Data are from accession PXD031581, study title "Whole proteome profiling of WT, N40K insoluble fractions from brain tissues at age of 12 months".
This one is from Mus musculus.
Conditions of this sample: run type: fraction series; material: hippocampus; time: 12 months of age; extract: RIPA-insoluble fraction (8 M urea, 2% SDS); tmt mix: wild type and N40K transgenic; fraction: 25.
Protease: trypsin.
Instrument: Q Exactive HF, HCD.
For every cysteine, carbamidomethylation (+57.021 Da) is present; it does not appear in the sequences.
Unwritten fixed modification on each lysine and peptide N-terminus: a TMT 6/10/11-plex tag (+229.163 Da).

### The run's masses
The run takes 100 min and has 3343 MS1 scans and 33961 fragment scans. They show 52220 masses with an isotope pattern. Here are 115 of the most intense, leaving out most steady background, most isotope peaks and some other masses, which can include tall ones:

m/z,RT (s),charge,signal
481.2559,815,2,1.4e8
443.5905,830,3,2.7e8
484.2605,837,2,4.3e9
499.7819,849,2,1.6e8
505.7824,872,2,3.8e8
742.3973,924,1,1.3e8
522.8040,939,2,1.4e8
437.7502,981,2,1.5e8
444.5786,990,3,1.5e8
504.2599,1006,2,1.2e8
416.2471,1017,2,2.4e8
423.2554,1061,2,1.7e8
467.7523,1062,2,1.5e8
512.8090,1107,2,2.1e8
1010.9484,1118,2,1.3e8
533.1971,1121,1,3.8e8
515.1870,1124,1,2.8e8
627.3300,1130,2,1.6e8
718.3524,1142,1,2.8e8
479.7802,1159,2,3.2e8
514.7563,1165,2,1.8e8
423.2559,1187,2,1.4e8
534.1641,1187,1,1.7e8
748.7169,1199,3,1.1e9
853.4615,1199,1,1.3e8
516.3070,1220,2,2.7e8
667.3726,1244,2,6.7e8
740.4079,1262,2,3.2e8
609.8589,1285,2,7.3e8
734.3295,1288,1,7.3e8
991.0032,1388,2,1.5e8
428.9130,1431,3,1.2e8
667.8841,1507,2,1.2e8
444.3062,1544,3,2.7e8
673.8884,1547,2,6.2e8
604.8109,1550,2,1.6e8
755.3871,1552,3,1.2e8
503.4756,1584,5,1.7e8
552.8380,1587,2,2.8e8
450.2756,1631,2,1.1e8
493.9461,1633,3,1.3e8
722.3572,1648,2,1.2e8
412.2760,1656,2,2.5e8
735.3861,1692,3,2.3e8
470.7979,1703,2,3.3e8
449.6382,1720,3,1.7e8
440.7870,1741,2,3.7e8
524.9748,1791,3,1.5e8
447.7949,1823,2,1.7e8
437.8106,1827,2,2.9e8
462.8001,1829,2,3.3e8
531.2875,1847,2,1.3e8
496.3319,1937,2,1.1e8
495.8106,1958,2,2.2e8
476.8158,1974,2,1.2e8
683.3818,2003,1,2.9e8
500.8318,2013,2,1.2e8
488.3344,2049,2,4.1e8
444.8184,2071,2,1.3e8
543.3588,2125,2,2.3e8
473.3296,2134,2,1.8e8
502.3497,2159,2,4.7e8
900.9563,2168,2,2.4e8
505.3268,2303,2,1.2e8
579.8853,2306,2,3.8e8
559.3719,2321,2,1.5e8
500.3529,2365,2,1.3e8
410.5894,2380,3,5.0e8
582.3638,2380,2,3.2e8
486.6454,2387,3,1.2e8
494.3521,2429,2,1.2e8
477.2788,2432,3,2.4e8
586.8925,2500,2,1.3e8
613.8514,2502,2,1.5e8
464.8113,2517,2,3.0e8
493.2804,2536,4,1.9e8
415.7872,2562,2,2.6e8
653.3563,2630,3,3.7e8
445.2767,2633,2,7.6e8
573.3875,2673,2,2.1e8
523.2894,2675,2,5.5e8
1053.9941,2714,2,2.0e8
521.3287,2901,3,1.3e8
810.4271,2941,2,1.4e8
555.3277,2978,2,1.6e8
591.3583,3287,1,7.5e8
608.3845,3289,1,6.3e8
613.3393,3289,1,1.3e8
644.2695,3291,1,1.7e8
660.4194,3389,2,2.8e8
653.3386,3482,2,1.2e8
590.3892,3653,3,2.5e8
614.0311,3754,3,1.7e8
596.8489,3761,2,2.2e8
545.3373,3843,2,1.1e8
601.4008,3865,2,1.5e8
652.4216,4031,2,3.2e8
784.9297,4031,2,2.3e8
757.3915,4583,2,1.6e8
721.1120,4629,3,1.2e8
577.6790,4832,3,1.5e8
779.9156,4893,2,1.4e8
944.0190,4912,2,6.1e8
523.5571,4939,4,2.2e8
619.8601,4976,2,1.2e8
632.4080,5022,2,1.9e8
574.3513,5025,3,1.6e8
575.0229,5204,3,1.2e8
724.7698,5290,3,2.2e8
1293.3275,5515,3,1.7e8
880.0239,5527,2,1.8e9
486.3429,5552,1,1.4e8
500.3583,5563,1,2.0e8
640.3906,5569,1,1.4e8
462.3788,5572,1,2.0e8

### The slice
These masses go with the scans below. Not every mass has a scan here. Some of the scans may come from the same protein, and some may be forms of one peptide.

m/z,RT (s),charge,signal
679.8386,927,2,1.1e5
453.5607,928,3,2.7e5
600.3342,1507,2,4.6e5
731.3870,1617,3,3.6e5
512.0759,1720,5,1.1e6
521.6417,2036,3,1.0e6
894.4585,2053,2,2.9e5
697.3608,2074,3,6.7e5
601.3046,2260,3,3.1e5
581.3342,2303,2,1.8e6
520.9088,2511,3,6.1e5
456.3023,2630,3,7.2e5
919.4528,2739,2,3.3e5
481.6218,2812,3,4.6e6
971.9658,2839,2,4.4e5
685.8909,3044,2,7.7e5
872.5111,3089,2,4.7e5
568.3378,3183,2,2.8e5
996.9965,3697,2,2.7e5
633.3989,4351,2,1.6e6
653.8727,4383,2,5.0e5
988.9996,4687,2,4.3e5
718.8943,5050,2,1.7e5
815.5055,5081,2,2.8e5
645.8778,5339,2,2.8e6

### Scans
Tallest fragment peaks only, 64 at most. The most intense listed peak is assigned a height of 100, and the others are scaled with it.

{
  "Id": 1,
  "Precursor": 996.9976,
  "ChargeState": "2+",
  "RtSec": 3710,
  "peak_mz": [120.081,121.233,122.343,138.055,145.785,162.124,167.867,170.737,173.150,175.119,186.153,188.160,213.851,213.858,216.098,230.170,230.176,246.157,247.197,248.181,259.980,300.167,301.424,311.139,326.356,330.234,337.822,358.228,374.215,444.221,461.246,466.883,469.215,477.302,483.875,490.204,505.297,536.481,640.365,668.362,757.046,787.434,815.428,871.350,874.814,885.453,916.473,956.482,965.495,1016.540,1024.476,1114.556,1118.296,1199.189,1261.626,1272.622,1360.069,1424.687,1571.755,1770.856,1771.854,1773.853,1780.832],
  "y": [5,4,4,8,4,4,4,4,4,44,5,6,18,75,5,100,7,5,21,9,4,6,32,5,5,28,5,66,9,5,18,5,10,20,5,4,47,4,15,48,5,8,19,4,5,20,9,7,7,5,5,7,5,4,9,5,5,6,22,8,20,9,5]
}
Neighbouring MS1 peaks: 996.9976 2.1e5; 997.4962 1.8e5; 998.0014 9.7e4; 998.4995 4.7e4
Peptide: QFYFTQGGNLM[+15.9949]SQAR
Reliability: very high
Also possible: none in contention
From: DCC-interacting protein 13-alpha (Appl1, Q8K3H0)
Identified fragments:
y1: 175.119
y2: 246.157
y3: 374.215
y4: 461.246
b1: 358.228
b2: 505.297
b3: 668.362
b4: 815.428
b5: 916.473
b9: 1272.622
y4-NH3: 444.221
y9-CH4SO: 885.453
y11-CH4SO: 1114.556
y12-CH4SO: 1261.626
y13-CH4SO: 1424.687
y14-CH4SO: 1571.755
a1: 330.234
a2: 477.302
a3: 640.365
a4: 787.434
immonium F: 120.081
whole tag: 230.170

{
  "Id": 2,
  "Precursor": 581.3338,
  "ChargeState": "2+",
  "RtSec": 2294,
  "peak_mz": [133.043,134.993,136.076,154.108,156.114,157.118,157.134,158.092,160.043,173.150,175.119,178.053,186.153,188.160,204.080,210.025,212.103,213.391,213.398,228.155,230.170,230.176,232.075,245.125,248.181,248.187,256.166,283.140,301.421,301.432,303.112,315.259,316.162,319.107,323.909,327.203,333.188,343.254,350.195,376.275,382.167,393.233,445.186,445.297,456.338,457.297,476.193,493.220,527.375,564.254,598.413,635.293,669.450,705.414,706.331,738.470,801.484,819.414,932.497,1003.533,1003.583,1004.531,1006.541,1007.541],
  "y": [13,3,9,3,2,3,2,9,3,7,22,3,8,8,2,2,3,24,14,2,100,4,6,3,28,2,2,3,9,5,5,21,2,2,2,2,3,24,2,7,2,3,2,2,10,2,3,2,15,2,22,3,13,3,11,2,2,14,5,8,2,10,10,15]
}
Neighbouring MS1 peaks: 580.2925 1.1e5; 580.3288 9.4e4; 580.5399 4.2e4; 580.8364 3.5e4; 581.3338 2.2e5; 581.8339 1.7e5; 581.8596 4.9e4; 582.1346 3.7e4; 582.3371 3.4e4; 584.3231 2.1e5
Peptide: ILAAACASR
Reliability: very high
Also possible: none in contention
From: Jouberin (Ahi1, Q8K3E5)
Identified fragments:
y1: 175.119
y3: 333.188
y4: 493.220
y5: 564.254
y6: 635.293
y7: 706.331
y8: 819.414
b1: 343.254
b2: 456.338
b3: 527.375
b4: 598.413
b5: 669.450
y1-NH3: 158.092
y2-NH3: 245.125
y3-NH3: 316.162
y4-NH3: 476.193
a1: 315.259
internal LAA: 256.166
internal AAC: 303.112
internal CAS: 319.107
internal LAAA: 327.203
immonium C(cam): 133.043
whole tag: 230.170

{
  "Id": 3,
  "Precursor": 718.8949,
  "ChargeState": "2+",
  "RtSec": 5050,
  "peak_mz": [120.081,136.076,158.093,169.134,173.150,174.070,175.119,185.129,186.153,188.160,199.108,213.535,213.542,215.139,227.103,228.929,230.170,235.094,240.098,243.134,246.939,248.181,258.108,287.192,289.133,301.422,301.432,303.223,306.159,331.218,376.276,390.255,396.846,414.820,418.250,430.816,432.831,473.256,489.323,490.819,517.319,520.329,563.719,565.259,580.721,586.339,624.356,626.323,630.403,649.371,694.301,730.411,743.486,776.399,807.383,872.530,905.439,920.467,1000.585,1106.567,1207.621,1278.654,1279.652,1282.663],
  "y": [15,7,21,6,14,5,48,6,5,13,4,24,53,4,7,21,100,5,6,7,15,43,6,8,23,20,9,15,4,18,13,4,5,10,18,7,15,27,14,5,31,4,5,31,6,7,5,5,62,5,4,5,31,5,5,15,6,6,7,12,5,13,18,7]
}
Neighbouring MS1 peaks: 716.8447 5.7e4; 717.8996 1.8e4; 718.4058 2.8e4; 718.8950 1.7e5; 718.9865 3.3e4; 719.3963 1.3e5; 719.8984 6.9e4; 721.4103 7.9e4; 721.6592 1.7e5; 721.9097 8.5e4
Peptide: TSVLLEQMMR
Reliability: very high
Also possible: none in contention
From: Regulator of nonsense transcripts 2 (Upf2, A2AT37)
Identified fragments:
y1: 175.119
y2: 306.159
y4: 565.259
y5: 694.301
y6: 807.383
y7: 920.467
y9: 1106.567
b1: 331.218
b2: 418.250
b3: 517.319
b4: 630.403
b5: 743.486
b6: 872.530
b7: 1000.585
y1-NH3: 158.093
y2-NH3: 289.133
a1: 303.223
a2: 390.255
a3: 489.323
whole tag: 230.170

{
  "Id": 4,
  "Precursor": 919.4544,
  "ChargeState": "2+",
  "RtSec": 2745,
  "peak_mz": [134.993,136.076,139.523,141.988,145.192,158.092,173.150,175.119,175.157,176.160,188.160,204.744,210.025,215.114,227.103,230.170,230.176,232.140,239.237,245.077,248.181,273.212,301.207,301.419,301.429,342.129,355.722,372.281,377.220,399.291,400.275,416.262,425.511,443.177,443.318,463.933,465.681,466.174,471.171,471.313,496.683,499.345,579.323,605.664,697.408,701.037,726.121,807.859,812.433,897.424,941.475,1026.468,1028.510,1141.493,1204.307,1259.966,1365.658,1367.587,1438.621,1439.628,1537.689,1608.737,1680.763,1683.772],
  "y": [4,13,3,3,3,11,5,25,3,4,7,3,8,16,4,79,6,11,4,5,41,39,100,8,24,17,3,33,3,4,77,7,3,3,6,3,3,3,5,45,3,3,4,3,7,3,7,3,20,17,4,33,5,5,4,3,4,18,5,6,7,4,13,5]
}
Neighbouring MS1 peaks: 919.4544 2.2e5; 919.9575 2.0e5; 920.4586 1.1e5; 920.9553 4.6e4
Peptide: AVAPEDESCAYALGR
Reliability: very high
Also possible: none in contention
From: Voltage-dependent L-type calcium channel subunit alpha-1C (Cacna1c, Q01815)
Identified fragments:
y1: 175.119
y2: 232.140
y4: 416.262
y5: 579.323
y8: 897.424
y9: 1026.468
y10: 1141.493
y12: 1367.587
y13: 1438.621
y14: 1537.689
b1: 301.207
b2: 400.275
b3: 471.313
b5: 697.408
b6: 812.433
b7: 941.475
b8: 1028.510
y1-NH3: 158.092
y2-NH3: 215.114
a1: 273.212
a2: 372.281
a3: 443.318
internal PE: 227.103
internal ED: 245.077
internal PED: 342.129
internal CAYA: 466.174
internal PEDE: 471.171
immonium Y: 136.076
whole tag: 230.170
y13 isotope: 1439.628

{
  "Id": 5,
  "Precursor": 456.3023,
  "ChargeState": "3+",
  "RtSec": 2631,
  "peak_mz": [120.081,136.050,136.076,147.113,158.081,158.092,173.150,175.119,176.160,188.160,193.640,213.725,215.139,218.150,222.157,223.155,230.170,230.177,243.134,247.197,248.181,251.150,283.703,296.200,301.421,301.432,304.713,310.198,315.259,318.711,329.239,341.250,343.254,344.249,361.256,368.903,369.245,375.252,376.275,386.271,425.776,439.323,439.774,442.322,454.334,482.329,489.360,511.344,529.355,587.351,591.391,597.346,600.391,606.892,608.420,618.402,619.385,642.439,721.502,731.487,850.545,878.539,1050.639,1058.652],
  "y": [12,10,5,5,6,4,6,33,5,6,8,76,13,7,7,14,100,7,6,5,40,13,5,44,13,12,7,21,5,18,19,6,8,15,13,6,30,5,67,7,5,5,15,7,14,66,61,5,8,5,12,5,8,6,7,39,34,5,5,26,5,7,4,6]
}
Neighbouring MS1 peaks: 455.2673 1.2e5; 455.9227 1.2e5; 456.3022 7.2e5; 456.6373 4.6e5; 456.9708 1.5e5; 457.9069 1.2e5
Peptide: RLHLELK
Reliability: low
Also possible: RIHLEIK (very low)
From: Protein ERGIC-53 (Lman1, Q9D0F3) (or a close relative)
Identified fragments (best match):
y1: 376.275
y2: 489.360
y3: 618.402
y4: 731.487
b1: 386.271
b1 2+: 193.640
b3 2+: 318.711
b4 2+: 375.252
b5: 878.539
b5 2+: 439.774
y3-H2O: 600.391
b2-NH3: 482.329
b3-NH3: 619.385
b3-NH3 2+: 310.198
a3: 608.420
a5: 850.545
whole tag: 230.170

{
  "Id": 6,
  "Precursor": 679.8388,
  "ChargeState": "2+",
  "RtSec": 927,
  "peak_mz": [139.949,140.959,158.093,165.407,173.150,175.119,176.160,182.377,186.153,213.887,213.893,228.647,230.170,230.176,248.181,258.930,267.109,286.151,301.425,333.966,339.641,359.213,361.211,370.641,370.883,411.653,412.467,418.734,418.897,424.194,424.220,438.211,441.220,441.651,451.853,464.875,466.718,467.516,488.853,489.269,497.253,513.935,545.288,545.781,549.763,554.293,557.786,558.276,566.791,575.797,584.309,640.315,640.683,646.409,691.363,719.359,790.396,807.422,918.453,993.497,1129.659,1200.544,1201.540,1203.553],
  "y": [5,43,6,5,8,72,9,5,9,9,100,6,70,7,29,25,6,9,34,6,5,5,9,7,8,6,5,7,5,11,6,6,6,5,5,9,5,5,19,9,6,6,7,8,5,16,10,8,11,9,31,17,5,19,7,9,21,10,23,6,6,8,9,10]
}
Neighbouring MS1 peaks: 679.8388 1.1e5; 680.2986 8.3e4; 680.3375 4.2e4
Peptide: MQTEAQHER
Reliability: very high
Also possible: none in contention
From: Serine/threonine-protein kinase TAO3 (Taok3, Q8BYC6)
Identified fragments:
y1: 175.119
y3: 441.220
y5: 640.315
b1: 361.211
b2: 489.269
b4: 719.359
b5: 790.396
b6: 918.453
y1-NH3: 158.093
y2-H2O: 286.151
y3-NH3: 424.194
a4: 691.363
whole tag: 230.170

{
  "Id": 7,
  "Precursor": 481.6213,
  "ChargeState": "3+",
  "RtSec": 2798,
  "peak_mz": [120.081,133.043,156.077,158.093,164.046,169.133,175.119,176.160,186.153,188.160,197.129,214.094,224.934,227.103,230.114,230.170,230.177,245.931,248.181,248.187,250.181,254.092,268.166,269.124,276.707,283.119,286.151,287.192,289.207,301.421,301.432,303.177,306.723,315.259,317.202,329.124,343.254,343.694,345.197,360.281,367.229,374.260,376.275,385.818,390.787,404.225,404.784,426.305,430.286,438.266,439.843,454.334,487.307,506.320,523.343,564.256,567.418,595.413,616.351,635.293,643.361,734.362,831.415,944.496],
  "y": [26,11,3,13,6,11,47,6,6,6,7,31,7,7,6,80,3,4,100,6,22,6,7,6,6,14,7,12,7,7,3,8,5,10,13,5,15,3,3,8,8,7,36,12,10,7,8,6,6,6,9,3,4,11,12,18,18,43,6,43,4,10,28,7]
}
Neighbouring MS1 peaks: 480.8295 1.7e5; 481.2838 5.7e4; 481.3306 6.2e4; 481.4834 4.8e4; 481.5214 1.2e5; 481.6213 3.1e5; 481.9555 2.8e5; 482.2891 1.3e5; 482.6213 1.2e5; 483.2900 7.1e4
Peptide: LRLPVACTQR
Reliability: very high
Also possible: none in contention
From: Probable phospholipid-transporting ATPase IIA (Atp9a, O70228)
Identified fragments:
y1: 175.119
y2: 303.177
y3: 404.225
y4: 564.256
y5: 635.293
y6: 734.362
y7: 831.415
y8: 944.496
b1: 343.254
b2 2+: 250.181
b3 2+: 306.723
b5 2+: 404.784
y1-NH3: 158.093
y2-NH3: 286.151
b3-NH3: 595.413
a1: 315.259
internal PVA: 268.166
immonium C(cam): 133.043
whole tag: 230.170

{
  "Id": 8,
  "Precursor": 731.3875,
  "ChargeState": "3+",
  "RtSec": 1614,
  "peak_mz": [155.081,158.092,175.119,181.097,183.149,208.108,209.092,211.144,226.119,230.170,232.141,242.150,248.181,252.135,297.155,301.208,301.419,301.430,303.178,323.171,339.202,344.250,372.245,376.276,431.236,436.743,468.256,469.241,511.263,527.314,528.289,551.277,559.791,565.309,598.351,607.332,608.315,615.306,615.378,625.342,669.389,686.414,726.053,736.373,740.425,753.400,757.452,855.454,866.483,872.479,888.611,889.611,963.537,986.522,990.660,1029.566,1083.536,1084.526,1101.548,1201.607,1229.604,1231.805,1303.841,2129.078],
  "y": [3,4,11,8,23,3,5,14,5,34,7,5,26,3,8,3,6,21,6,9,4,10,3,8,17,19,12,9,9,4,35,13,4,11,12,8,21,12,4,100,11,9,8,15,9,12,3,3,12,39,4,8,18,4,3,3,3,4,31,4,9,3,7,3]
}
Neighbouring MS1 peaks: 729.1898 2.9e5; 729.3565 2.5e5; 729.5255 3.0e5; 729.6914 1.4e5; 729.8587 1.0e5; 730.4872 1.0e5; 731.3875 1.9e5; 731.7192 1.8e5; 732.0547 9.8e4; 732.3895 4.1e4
Peptide: RSAAAADGGDQPLQPPGAAGR
Reliability: very high
Also possible: none in contention
From: XK-related protein 6 (Xkr6, E9Q6C8)
Identified fragments:
y1: 175.119
y2: 232.141
y3: 303.178
y5: 431.236
y6: 528.289
y7: 625.342
y8: 753.400
y9: 866.483
y10: 963.537
b4: 615.378
b5: 686.414
b6: 757.452
b7: 872.479
b7 2+: 436.743
b9: 986.522
b10: 1101.548
b10 2+: 551.277
b11: 1229.604
b11 2+: 615.306
y1-NH3: 158.092
y6-NH3: 511.263
y7-NH3: 608.315
y8-NH3: 736.373
b3-NH3: 527.314
b4-NH3: 598.351
b5-NH3: 669.389
b6-NH3: 740.425
b7-NH3: 855.454
b10-H2O: 1083.536
b10-NH3: 1084.526
a11: 1201.607
internal PG: 155.081
internal PL-CO: 183.149
internal PL: 211.144
internal QP: 226.119
internal LQ: 242.150
internal PPG: 252.135
internal PGAA: 297.155
internal QPP: 323.171
internal QPL: 339.202
whole tag: 230.170

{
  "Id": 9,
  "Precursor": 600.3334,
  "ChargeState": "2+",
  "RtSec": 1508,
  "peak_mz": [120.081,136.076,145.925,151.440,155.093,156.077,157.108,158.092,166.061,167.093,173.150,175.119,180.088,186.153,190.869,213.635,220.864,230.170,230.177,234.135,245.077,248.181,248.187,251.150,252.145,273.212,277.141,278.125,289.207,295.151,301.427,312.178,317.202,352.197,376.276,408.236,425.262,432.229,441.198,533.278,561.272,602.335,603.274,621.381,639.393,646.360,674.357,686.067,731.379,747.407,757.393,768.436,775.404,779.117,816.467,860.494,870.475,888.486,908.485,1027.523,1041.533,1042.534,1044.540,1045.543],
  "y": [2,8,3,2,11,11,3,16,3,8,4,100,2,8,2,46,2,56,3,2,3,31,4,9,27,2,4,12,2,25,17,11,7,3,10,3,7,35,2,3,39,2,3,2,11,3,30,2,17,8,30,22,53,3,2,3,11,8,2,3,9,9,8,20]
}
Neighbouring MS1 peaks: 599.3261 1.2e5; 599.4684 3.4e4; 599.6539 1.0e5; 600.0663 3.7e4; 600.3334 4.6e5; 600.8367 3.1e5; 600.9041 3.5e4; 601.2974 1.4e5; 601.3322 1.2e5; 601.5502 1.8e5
Peptide: SDELTIHR
Reliability: very high
Also possible: none in contention
From: Jouberin (Ahi1, Q8K3E5)
Identified fragments:
y1: 175.119
y2: 312.178
y3: 425.262
y5: 639.393
y6: 768.436
b1: 317.202
b2: 432.229
b3: 561.272
b4: 674.357
b5: 775.404
b6: 888.486
y1-H2O: 157.108
y1-NH3: 158.092
y2-NH3: 295.151
y3-NH3: 408.236
y5-H2O: 621.381
b5-H2O: 757.393
b6-H2O: 870.475
a1: 289.207
a3: 533.278
a4: 646.360
a5: 747.407
a6: 860.494
internal DE: 245.077
internal IH: 251.150
internal TIH: 352.197
whole tag: 230.170

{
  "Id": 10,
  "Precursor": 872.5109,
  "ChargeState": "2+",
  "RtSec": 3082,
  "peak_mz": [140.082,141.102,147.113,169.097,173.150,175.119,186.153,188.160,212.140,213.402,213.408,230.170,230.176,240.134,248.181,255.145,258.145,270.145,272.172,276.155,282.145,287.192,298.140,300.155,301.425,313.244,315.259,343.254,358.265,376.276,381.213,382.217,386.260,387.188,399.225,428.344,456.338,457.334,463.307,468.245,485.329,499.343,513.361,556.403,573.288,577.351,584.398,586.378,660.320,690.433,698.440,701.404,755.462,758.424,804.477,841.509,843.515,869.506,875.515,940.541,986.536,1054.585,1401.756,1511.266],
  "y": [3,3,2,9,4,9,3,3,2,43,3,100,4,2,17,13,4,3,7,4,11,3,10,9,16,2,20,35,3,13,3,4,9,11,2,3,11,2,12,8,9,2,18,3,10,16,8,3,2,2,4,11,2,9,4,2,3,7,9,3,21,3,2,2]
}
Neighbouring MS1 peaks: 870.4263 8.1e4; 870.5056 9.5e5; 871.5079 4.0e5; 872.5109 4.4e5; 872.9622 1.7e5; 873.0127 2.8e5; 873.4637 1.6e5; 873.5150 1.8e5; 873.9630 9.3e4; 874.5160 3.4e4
Peptide: LLGANGNANINSK
Reliability: very high
Also possible: none in contention
From: Jouberin (Ahi1, Q8K3E5)
Identified fragments:
y1: 376.276
y2: 463.307
y3: 577.351
y4: 690.433
y5: 804.477
y6: 875.515
y12: 1401.756
b1: 343.254
b2: 456.338
b3: 513.361
b4: 584.398
b5: 698.440
b6: 755.462
b7: 869.506
b8: 940.541
b9: 1054.585
y1-H2O: 358.265
a1: 315.259
a2: 428.344
a4: 556.403
a7: 841.509
whole tag: 230.170

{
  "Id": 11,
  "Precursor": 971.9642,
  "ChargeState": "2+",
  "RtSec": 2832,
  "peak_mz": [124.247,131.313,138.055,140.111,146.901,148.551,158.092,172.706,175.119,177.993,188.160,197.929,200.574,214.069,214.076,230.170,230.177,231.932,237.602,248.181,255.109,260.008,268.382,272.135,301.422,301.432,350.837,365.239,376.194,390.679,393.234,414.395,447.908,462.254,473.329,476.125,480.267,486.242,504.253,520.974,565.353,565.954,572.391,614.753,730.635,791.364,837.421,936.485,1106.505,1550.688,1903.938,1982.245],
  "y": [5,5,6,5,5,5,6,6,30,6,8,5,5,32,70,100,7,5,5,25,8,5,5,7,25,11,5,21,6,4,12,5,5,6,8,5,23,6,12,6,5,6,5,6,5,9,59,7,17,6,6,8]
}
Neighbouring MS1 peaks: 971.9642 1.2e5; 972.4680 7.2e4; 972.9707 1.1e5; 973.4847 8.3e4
Peptide: YSLEDVSEASEQSNR
Reliability: very high
Also possible: none in contention
From: U5 small nuclear ribonucleoprotein TSSC4 (Tssc4, Q9JHE7)
Identified fragments:
y1: 175.119
y3: 376.194
y4: 504.253
y7: 791.364
y10: 1106.505
y14: 1550.688
b1: 393.234
b2: 480.267
b5: 837.421
b6: 936.485
y1-NH3: 158.092
y2-NH3: 272.135
y4-H2O: 486.242
b2-H2O: 462.254
a1: 365.239
a3: 565.353
whole tag: 230.170

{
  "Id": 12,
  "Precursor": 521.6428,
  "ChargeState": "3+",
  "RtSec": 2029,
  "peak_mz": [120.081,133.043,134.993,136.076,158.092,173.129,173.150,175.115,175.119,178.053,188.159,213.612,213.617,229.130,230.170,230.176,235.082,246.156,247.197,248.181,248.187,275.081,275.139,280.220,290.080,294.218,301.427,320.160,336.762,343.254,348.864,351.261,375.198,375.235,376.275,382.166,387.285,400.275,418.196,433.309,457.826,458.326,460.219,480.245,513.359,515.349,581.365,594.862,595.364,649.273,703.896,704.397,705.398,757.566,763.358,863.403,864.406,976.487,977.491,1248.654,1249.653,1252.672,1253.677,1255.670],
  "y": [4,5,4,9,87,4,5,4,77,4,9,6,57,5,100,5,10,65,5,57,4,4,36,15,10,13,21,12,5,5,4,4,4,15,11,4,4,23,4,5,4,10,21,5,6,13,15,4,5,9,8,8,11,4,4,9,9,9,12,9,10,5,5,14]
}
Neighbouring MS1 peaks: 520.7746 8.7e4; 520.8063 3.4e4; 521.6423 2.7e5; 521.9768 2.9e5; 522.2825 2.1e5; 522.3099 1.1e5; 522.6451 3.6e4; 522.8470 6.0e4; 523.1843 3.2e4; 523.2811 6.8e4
Peptide: KITLNCEAR
Reliability: very high
Also possible: none in contention
From: Contactin-3 (Cntn3, Q07409)
Identified fragments:
y1: 175.119
y2: 246.156
y3: 375.198
y5: 649.273
y7: 863.403
y8: 976.487
b1 2+: 294.218
b4 2+: 457.826
b6 2+: 594.862
y1-NH3: 158.092
y2-NH3: 229.130
immonium C(cam): 133.043
whole tag: 230.170
b6 2+ isotope: 595.364
y7 isotope: 864.406

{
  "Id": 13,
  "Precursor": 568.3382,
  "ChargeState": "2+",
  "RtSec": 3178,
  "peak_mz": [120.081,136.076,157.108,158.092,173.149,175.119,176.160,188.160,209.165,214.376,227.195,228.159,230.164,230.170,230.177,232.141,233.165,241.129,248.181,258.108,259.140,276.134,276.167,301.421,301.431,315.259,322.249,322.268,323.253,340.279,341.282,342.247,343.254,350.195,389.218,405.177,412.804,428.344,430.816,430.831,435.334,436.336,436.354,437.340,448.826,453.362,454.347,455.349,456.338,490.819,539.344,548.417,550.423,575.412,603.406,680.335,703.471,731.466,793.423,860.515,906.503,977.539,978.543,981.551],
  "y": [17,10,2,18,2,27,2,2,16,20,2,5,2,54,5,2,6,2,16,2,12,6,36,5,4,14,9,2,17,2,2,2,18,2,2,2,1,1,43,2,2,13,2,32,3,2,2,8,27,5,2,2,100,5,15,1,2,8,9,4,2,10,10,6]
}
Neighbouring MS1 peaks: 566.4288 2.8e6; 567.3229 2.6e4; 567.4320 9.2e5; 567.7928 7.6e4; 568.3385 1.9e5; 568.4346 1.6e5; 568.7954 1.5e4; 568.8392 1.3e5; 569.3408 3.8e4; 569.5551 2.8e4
Peptide: ILFQETR
Reliability: high
Also possible: none in contention
From: Serine/threonine-protein kinase TAO3 (Taok3, Q8BYC6)
Identified fragments:
y1: 175.119
y2: 276.167
y5: 680.335
y6: 793.423
b1: 343.254
b2: 456.338
b3: 603.406
b4: 731.466
b5: 860.515
y1-H2O: 157.108
y1-NH3: 158.092
y2-NH3: 259.140
a1: 315.259
a2: 428.344
a3: 575.412
a4: 703.471
internal LFQ: 389.218
internal FQE: 405.177
immonium F: 120.081
whole tag: 230.170

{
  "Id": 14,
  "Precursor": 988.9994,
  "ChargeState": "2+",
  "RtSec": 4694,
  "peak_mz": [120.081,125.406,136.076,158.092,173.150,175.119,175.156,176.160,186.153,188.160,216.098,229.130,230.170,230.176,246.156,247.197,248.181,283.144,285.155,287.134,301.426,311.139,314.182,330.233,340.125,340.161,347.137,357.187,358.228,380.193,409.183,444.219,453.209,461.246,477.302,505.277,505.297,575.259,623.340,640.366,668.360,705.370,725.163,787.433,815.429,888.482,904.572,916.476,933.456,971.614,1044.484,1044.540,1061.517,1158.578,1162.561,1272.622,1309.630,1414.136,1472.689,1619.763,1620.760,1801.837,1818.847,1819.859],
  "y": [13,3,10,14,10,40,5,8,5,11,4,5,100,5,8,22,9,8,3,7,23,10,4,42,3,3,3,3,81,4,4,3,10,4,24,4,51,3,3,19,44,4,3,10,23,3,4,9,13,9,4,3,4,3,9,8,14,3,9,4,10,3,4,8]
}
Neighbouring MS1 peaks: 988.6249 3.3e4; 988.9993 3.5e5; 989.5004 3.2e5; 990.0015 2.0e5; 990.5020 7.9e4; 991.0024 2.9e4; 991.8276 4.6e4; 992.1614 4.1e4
Against scan 1, the neutral mass is about 16.00 Da lighter. Recurring here: that scan's b2, b3, b4, b5, b9, y1, y2 and y4.
Peptide: QFYFTQGGNLMSQAR
Reliability: very high
Also possible: none in contention
From: DCC-interacting protein 13-alpha (Appl1, Q8K3H0)
Identified fragments:
y1: 175.119
y2: 246.156
y4: 461.246
y6: 705.370
y9: 933.456
y10: 1061.517
y11: 1162.561
y12: 1309.630
y13: 1472.689
y14: 1619.763
b1: 358.228
b2: 505.297
b3: 668.360
b4: 815.429
b5: 916.476
b6: 1044.540
b8: 1158.578
b9: 1272.622
y1-NH3: 158.092
y2-NH3: 229.130
y3-NH3: 357.187
y4-NH3: 444.219
y5-NH3: 575.259
y10-NH3: 1044.484
a1: 330.233
a2: 477.302
a3: 640.366
a4: 787.433
a5: 888.482
internal SQ: 216.098
internal FY-CO: 283.144
internal GNL: 285.155
internal TQG: 287.134
internal FY: 311.139
internal MSQ: 347.137
immonium F: 120.081
immonium Y: 136.076
whole tag: 230.170

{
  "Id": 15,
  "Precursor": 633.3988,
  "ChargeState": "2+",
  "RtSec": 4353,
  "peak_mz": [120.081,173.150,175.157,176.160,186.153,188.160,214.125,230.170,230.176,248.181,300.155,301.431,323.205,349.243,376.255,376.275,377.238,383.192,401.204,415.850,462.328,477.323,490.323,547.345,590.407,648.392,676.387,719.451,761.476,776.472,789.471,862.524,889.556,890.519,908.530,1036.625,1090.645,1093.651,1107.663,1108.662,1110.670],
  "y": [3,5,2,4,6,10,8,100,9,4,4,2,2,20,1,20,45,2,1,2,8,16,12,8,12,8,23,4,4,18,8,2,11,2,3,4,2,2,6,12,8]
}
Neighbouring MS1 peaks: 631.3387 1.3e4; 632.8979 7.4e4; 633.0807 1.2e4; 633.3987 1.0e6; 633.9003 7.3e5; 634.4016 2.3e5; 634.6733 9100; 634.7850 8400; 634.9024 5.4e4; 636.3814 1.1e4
Peptide: FIGELTK
Reliability: very high
Also possible: none in contention
From: Regulator of nonsense transcripts 2 (Upf2, A2AT37)
Identified fragments:
y1: 376.275
y2: 477.323
y3: 590.407
y4: 719.451
y5: 776.472
y6: 889.556
b1: 377.238
b2: 490.323
b3: 547.345
b4: 676.387
b5: 789.471
b6: 890.519
a1: 349.243
a2: 462.328
a4: 648.392
a5: 761.476
a6: 862.524
internal IGE: 300.155
internal GELT: 401.204
immonium F: 120.081
whole tag: 230.170

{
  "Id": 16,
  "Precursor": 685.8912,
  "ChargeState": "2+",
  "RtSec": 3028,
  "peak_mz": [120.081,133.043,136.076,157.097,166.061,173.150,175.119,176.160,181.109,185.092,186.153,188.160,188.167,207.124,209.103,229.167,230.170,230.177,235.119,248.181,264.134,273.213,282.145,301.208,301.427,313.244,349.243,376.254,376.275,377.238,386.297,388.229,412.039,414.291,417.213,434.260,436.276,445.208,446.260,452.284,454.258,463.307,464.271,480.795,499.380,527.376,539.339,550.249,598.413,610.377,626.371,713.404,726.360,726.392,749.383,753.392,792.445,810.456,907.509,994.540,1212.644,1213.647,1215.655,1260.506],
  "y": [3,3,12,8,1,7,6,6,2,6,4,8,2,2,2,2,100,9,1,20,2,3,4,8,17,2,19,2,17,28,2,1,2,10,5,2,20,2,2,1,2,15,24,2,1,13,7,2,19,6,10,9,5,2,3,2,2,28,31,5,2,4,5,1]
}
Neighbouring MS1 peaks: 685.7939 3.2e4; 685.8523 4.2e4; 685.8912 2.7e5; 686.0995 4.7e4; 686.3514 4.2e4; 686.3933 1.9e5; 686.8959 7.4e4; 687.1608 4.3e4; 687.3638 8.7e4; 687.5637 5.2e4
Peptide: FSPPSYSK
Reliability: very high
Also possible: none in contention
From: Probable phospholipid-transporting ATPase IIA (Atp9a, O70228)
Identified fragments:
y1: 376.275
y2: 463.307
y3: 626.371
y4: 713.404
y5: 810.456
y6: 907.509
y6 2+: 454.258
y7: 994.540
b1: 377.238
b2: 464.271
y5-H2O: 792.445
b2-H2O: 446.260
a1: 349.243
a2: 436.276
internal SP-CO: 157.097
internal SP: 185.092
internal SPP-H2O: 264.134
internal SPP: 282.145
internal PPSY: 445.208
immonium F: 120.081
immonium Y: 136.076
whole tag: 230.170

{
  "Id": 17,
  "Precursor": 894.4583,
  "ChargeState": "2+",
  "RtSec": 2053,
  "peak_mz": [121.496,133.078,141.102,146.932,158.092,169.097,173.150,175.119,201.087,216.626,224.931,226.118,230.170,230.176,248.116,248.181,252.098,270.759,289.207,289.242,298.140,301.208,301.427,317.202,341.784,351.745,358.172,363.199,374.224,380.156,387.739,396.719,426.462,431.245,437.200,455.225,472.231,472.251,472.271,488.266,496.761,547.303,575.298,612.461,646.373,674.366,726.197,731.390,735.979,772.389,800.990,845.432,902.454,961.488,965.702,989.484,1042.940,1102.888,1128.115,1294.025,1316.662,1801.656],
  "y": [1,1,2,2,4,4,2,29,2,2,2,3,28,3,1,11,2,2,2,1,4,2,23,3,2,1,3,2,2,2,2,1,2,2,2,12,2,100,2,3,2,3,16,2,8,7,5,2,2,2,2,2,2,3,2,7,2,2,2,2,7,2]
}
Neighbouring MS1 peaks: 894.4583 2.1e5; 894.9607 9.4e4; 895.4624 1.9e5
Peptide: SGGGSVGNGSVLDPAER
Reliability: very high
Also possible: none in contention
From: Isoform PLEC-0,1C of Plectin (Plec, Q9QXS1-6)
Identified fragments:
y1: 175.119
y4: 472.251
b1: 317.202
b2: 374.224
b3: 431.245
b4: 488.266
b5: 575.298
b6: 674.366
b7: 731.390
b8: 845.432
b9: 902.454
b10: 989.484
b13: 1316.662
y1-NH3: 158.092
y3-NH3: 358.172
y4-NH3: 455.225
a1: 289.207
a5: 547.303
a6: 646.373
a10: 961.488
internal PA-CO: 141.102
internal PA: 169.097
internal AE: 201.087
internal PAE: 298.140
whole tag: 230.170

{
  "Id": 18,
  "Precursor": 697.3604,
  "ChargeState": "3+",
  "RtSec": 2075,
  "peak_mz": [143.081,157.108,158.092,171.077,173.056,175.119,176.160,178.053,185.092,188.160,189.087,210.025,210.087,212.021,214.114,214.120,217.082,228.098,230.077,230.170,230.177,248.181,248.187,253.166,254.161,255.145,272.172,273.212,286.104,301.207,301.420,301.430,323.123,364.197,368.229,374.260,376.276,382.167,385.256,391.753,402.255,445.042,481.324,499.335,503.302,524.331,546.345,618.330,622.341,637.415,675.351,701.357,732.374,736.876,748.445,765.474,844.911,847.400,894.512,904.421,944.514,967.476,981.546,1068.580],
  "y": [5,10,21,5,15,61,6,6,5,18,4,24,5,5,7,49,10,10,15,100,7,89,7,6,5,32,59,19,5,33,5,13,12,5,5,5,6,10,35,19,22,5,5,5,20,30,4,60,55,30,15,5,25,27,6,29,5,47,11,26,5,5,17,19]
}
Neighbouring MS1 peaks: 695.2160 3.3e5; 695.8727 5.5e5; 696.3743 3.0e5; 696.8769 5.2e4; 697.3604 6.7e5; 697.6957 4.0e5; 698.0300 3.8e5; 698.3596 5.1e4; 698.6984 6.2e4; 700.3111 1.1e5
Peptide: ATTDGGDGTSSEQIRIPR
Reliability: very high
Also possible: none in contention
From: Contactin-3 (Cntn3, Q07409)
Identified fragments:
y1: 175.119
y2: 272.172
y3: 385.256
y6 2+: 391.753
y11 2+: 622.341
y14 2+: 736.876
y16 2+: 844.911
b1: 301.207
b2: 402.255
b3: 503.302
b4: 618.330
b5: 675.351
b6: 732.374
b7: 847.400
b8: 904.421
y1-H2O: 157.108
y1-NH3: 158.092
y2-H2O: 254.161
y2-NH3: 255.145
y3-NH3: 368.229
y4-NH3: 524.331
y5-NH3: 637.415
y6-NH3: 765.474
y7-NH3: 894.512
y8-NH3: 981.546
y9-NH3: 1068.580
a1: 273.212
a2: 374.260
internal TS-H2O: 171.077
internal DG: 173.056
internal TS: 189.087
internal TD: 217.082
internal DGG: 230.077
whole tag: 230.170

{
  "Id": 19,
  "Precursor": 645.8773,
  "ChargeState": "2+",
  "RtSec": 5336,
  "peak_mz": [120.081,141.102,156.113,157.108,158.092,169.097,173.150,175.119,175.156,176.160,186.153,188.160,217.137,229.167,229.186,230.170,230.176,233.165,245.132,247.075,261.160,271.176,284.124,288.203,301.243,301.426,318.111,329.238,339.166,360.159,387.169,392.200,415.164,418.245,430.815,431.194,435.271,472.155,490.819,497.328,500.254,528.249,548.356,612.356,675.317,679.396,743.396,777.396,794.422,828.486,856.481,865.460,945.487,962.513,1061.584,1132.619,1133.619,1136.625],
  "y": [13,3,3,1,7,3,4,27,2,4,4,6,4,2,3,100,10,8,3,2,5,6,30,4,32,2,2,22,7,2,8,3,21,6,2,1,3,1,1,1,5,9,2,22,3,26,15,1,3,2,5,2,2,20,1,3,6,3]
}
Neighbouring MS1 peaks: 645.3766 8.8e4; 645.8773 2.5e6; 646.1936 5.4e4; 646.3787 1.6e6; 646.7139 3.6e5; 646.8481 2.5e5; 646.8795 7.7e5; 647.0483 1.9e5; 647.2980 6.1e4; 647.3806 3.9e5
Peptide: VPADMIFLR
Reliability: very high
Also possible: none in contention
From: Probable phospholipid-transporting ATPase IIA (Atp9a, O70228)
Identified fragments:
y1: 175.119
y2: 288.203
y3: 435.271
y4: 548.356
y5: 679.396
y6: 794.422
y7: 865.460
y8: 962.513
b1: 329.238
b3: 497.328
b4: 612.356
b5: 743.396
b6: 856.481
y1-H2O: 157.108
y1-NH3: 158.092
y2-NH3: 271.176
y3-NH3: 418.245
y6-NH3: 777.396
y8-NH3: 945.487
a1: 301.243
a6: 828.486
internal PA-CO: 141.102
internal PA: 169.097
internal MI-CO: 217.137
internal IF-CO: 233.165
internal MI: 245.132
internal DM: 247.075
internal IF: 261.160
internal PAD: 284.124
internal ADM: 318.111
internal DMI: 360.159
internal MIF: 392.200
internal PADM: 415.164
internal ADMI: 431.194
internal PADMI: 528.249
internal PADMIF: 675.317
immonium F: 120.081
whole tag: 230.170

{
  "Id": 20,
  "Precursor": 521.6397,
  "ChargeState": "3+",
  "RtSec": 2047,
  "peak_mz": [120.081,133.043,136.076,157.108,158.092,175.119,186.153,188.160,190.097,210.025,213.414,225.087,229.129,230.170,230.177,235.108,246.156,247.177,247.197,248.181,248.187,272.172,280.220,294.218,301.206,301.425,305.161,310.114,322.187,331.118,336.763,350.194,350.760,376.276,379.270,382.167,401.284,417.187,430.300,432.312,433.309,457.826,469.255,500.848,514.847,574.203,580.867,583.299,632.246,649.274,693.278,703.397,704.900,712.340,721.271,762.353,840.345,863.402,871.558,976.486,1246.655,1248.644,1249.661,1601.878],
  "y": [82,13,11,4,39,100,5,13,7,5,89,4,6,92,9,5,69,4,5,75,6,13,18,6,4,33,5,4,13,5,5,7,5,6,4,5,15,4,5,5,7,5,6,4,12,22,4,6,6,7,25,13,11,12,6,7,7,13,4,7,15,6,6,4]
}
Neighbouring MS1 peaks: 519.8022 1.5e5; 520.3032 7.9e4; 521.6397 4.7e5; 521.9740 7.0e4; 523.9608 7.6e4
The same precursor as scan 12 and at about the same time. The peaks in common include that scan's b1 2+, b4 2+, y1, y2, y5, y7 and y8.
Peptide: KITLNCEAR
Reliability: very high
Also possible: none in contention
From: Contactin-3 (Cntn3, Q07409)
Identified fragments:
y1: 175.119
y2: 246.156
y5: 649.274
y6: 762.353
y7: 863.402
y8: 976.486
b1 2+: 294.218
b2 2+: 350.760
b3 2+: 401.284
b4 2+: 457.826
b5 2+: 514.847
y1-H2O: 157.108
y1-NH3: 158.092
y2-NH3: 229.129
y5-NH3: 632.246
immonium C(cam): 133.043
whole tag: 230.170

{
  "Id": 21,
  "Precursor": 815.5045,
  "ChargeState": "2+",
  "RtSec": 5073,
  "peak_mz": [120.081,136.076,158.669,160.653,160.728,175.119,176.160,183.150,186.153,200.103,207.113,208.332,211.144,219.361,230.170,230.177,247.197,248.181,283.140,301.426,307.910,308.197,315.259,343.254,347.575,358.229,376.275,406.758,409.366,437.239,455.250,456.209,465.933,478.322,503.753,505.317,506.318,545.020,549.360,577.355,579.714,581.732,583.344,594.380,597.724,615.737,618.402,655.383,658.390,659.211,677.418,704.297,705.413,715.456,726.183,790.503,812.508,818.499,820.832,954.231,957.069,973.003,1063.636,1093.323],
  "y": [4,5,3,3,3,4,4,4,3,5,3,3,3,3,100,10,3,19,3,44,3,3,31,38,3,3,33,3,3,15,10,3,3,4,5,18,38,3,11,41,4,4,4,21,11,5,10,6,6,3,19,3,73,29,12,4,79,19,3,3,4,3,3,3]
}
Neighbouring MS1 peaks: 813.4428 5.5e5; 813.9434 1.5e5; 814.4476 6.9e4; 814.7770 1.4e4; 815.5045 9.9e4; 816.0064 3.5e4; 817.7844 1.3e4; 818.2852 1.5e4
Peptide: LYAQIPPIEK
Reliability: very high
Also possible: none in contention
From: Dynein axonemal light chain 1 (Dnal1, Q05A62)
Identified fragments:
y1: 376.275
y2: 505.317
y3: 618.402
y4: 715.456
y5: 812.508
y5 2+: 406.758
b1: 343.254
b2: 506.318
b3: 577.355
b4: 705.413
b5: 818.499
a1: 315.259
a2: 478.322
a3: 549.360
a4: 677.418
a5: 790.503
internal IP-CO: 183.150
internal AQ: 200.103
internal IP: 211.144
internal IPP: 308.197
internal PPIE: 437.239
immonium Y: 136.076
whole tag: 230.170

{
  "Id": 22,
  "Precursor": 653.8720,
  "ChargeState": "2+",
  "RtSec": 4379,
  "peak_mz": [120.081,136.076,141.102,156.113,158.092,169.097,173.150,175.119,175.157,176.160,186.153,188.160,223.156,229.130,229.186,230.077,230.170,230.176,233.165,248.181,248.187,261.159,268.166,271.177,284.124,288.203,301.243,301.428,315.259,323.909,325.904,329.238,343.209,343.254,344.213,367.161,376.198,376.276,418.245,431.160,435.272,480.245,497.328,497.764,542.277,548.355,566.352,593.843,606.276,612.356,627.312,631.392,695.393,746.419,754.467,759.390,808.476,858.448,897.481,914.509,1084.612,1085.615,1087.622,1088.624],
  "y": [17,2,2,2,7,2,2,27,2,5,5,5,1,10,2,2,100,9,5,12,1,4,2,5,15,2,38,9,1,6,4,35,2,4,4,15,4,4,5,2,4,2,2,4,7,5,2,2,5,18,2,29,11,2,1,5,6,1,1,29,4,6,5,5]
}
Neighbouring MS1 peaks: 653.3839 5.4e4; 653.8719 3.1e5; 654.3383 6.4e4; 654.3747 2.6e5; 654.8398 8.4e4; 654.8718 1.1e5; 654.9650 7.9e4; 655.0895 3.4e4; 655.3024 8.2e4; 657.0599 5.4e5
Compared with scan 19, the neutral mass is about 15.99 Da heavier. The peaks in common include that scan's b1, b3, b4, y1, y2, y3 and y4. Moved by the same mass: that scan's b5 to 759.390, y5 to 695.393.
Peptide: VPADM[+15.9949]IFLR
Reliability: very high
Also possible: none in contention
From: Probable phospholipid-transporting ATPase IIA (Atp9a, O70228)
Identified fragments:
y1: 175.119
y2: 288.203
y3: 435.272
y4: 548.355
y5: 695.393
b1: 329.238
b3: 497.328
b4: 612.356
b5: 759.390
y1-NH3: 158.092
y2-NH3: 271.177
y3-NH3: 418.245
y5-CH4SO: 631.392
y6-CH4SO: 746.419
y8-CH4SO: 914.509
b6-CH4SO: 808.476
a1: 301.243
internal PAD: 284.124
internal PADM[+15.9949]: 431.160
immonium F: 120.081
whole tag: 230.170

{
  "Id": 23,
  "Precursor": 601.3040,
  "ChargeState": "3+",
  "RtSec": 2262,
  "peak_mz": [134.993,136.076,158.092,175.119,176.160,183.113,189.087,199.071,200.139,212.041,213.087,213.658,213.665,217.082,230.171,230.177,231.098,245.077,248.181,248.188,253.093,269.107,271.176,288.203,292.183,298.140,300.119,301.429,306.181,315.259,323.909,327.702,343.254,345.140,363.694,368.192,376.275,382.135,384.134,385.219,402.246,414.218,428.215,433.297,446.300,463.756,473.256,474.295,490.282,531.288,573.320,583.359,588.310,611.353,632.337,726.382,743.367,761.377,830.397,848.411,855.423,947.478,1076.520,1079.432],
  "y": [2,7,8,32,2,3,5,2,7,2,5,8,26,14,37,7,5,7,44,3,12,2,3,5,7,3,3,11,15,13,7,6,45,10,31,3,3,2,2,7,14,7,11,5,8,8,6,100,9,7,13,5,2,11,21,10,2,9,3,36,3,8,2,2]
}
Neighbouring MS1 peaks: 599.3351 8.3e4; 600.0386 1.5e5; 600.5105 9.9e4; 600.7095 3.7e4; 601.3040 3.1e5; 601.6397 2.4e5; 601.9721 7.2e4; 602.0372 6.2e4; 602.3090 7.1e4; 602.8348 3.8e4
Peptide: IMHDEVSETENIR
Reliability: very high
Also possible: none in contention
From: Ras-specific guanine nucleotide-releasing factor 1 (Rasgrf1, P27671)
Identified fragments:
y1: 175.119
y2: 288.203
y3: 402.246
y4: 531.288
y5: 632.337
y6: 761.377
y7: 848.411
y8: 947.478
y9: 1076.520
b1: 343.254
b2: 474.295
b3: 611.353
b3 2+: 306.181
b4: 726.382
b4 2+: 363.694
b5: 855.423
b5 2+: 428.215
y1-NH3: 158.092
y2-NH3: 271.176
y3-NH3: 385.219
y6-H2O: 743.367
y7-H2O: 830.397
a1: 315.259
a2: 446.300
a3: 583.359
internal SE-CO: 189.087
internal SE-H2O: 199.071
internal ET-H2O: 213.087
internal SE: 217.082
internal ET: 231.098
internal DE: 245.077
internal HD: 253.093
internal MH: 269.107
internal TEN: 345.140
internal HDE: 382.135
internal MHD: 384.134
whole tag: 230.171

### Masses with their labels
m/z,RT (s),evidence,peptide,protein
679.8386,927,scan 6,MQTEAQHER,Taok3
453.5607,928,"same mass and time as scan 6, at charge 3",MQTEAQHER,Taok3
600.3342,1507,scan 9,SDELTIHR,Ahi1
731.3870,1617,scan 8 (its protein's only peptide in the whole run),RSAAAADGGDQPLQPPGAAGR,Xkr6 (rests on one peptide)
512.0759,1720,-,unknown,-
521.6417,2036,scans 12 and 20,KITLNCEAR,Cntn3
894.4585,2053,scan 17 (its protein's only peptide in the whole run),SGGGSVGNGSVLDPAER,Plec (rests on one peptide)
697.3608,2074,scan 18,ATTDGGDGTSSEQIRIPR,Cntn3
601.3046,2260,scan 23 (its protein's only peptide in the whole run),IMHDEVSETENIR,Rasgrf1 (rests on one peptide)
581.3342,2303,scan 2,ILAAACASR,Ahi1
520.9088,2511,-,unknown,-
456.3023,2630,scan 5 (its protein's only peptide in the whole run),RLHLELK (I or L uncertain),Lman1 (or a close relative) (rests on one peptide)
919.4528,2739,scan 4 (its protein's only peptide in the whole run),AVAPEDESCAYALGR,Cacna1c (rests on one peptide)
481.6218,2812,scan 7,LRLPVACTQR,Atp9a
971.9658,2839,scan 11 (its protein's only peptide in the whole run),YSLEDVSEASEQSNR,Tssc4 (rests on one peptide)
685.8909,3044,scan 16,FSPPSYSK,Atp9a
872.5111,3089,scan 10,LLGANGNANINSK,Ahi1
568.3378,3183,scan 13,ILFQETR,Taok3
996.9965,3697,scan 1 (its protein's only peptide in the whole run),QFYFTQGGNLM[+15.9949]SQAR,Appl1 (rests on one peptide)
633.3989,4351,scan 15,FIGELTK,Upf2
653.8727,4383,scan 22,VPADM[+15.9949]IFLR,Atp9a
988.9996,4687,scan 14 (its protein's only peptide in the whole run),QFYFTQGGNLMSQAR,Appl1 (rests on one peptide)
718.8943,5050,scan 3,TSVLLEQMMR,Upf2
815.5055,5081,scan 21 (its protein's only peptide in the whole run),LYAQIPPIEK,Dnal1 (rests on one peptide)
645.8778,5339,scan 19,VPADMIFLR,Atp9a

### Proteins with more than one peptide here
- Scans 2, 9 and 10: 3 peptides of Jouberin (Ahi1, Q8K3E5). These scans cover residues 331-343, 473-481 and 918-925 of its 1047 residues.
- Scans 3 and 15: 2 peptides of Regulator of nonsense transcripts 2 (Upf2, A2AT37). These scans cover residues 667-673 and 722-731 of its 1269 residues.
- Scans 6 and 13: 2 peptides of Serine/threonine-protein kinase TAO3 (Taok3, Q8BYC6). These scans cover residues 311-317 and 818-826 of its 898 residues.
- Scans 7, 16, 19 and 22: 3 peptides of Probable phospholipid-transporting ATPase IIA (Atp9a, O70228). These scans cover residues 169-177, 200-209 and 1037-1044 of its 1047 residues.
- Scans 12, 18 and 20: 2 peptides of Contactin-3 (Cntn3, Q07409). These scans cover residues 45-53 and 976-993 of its 1028 residues.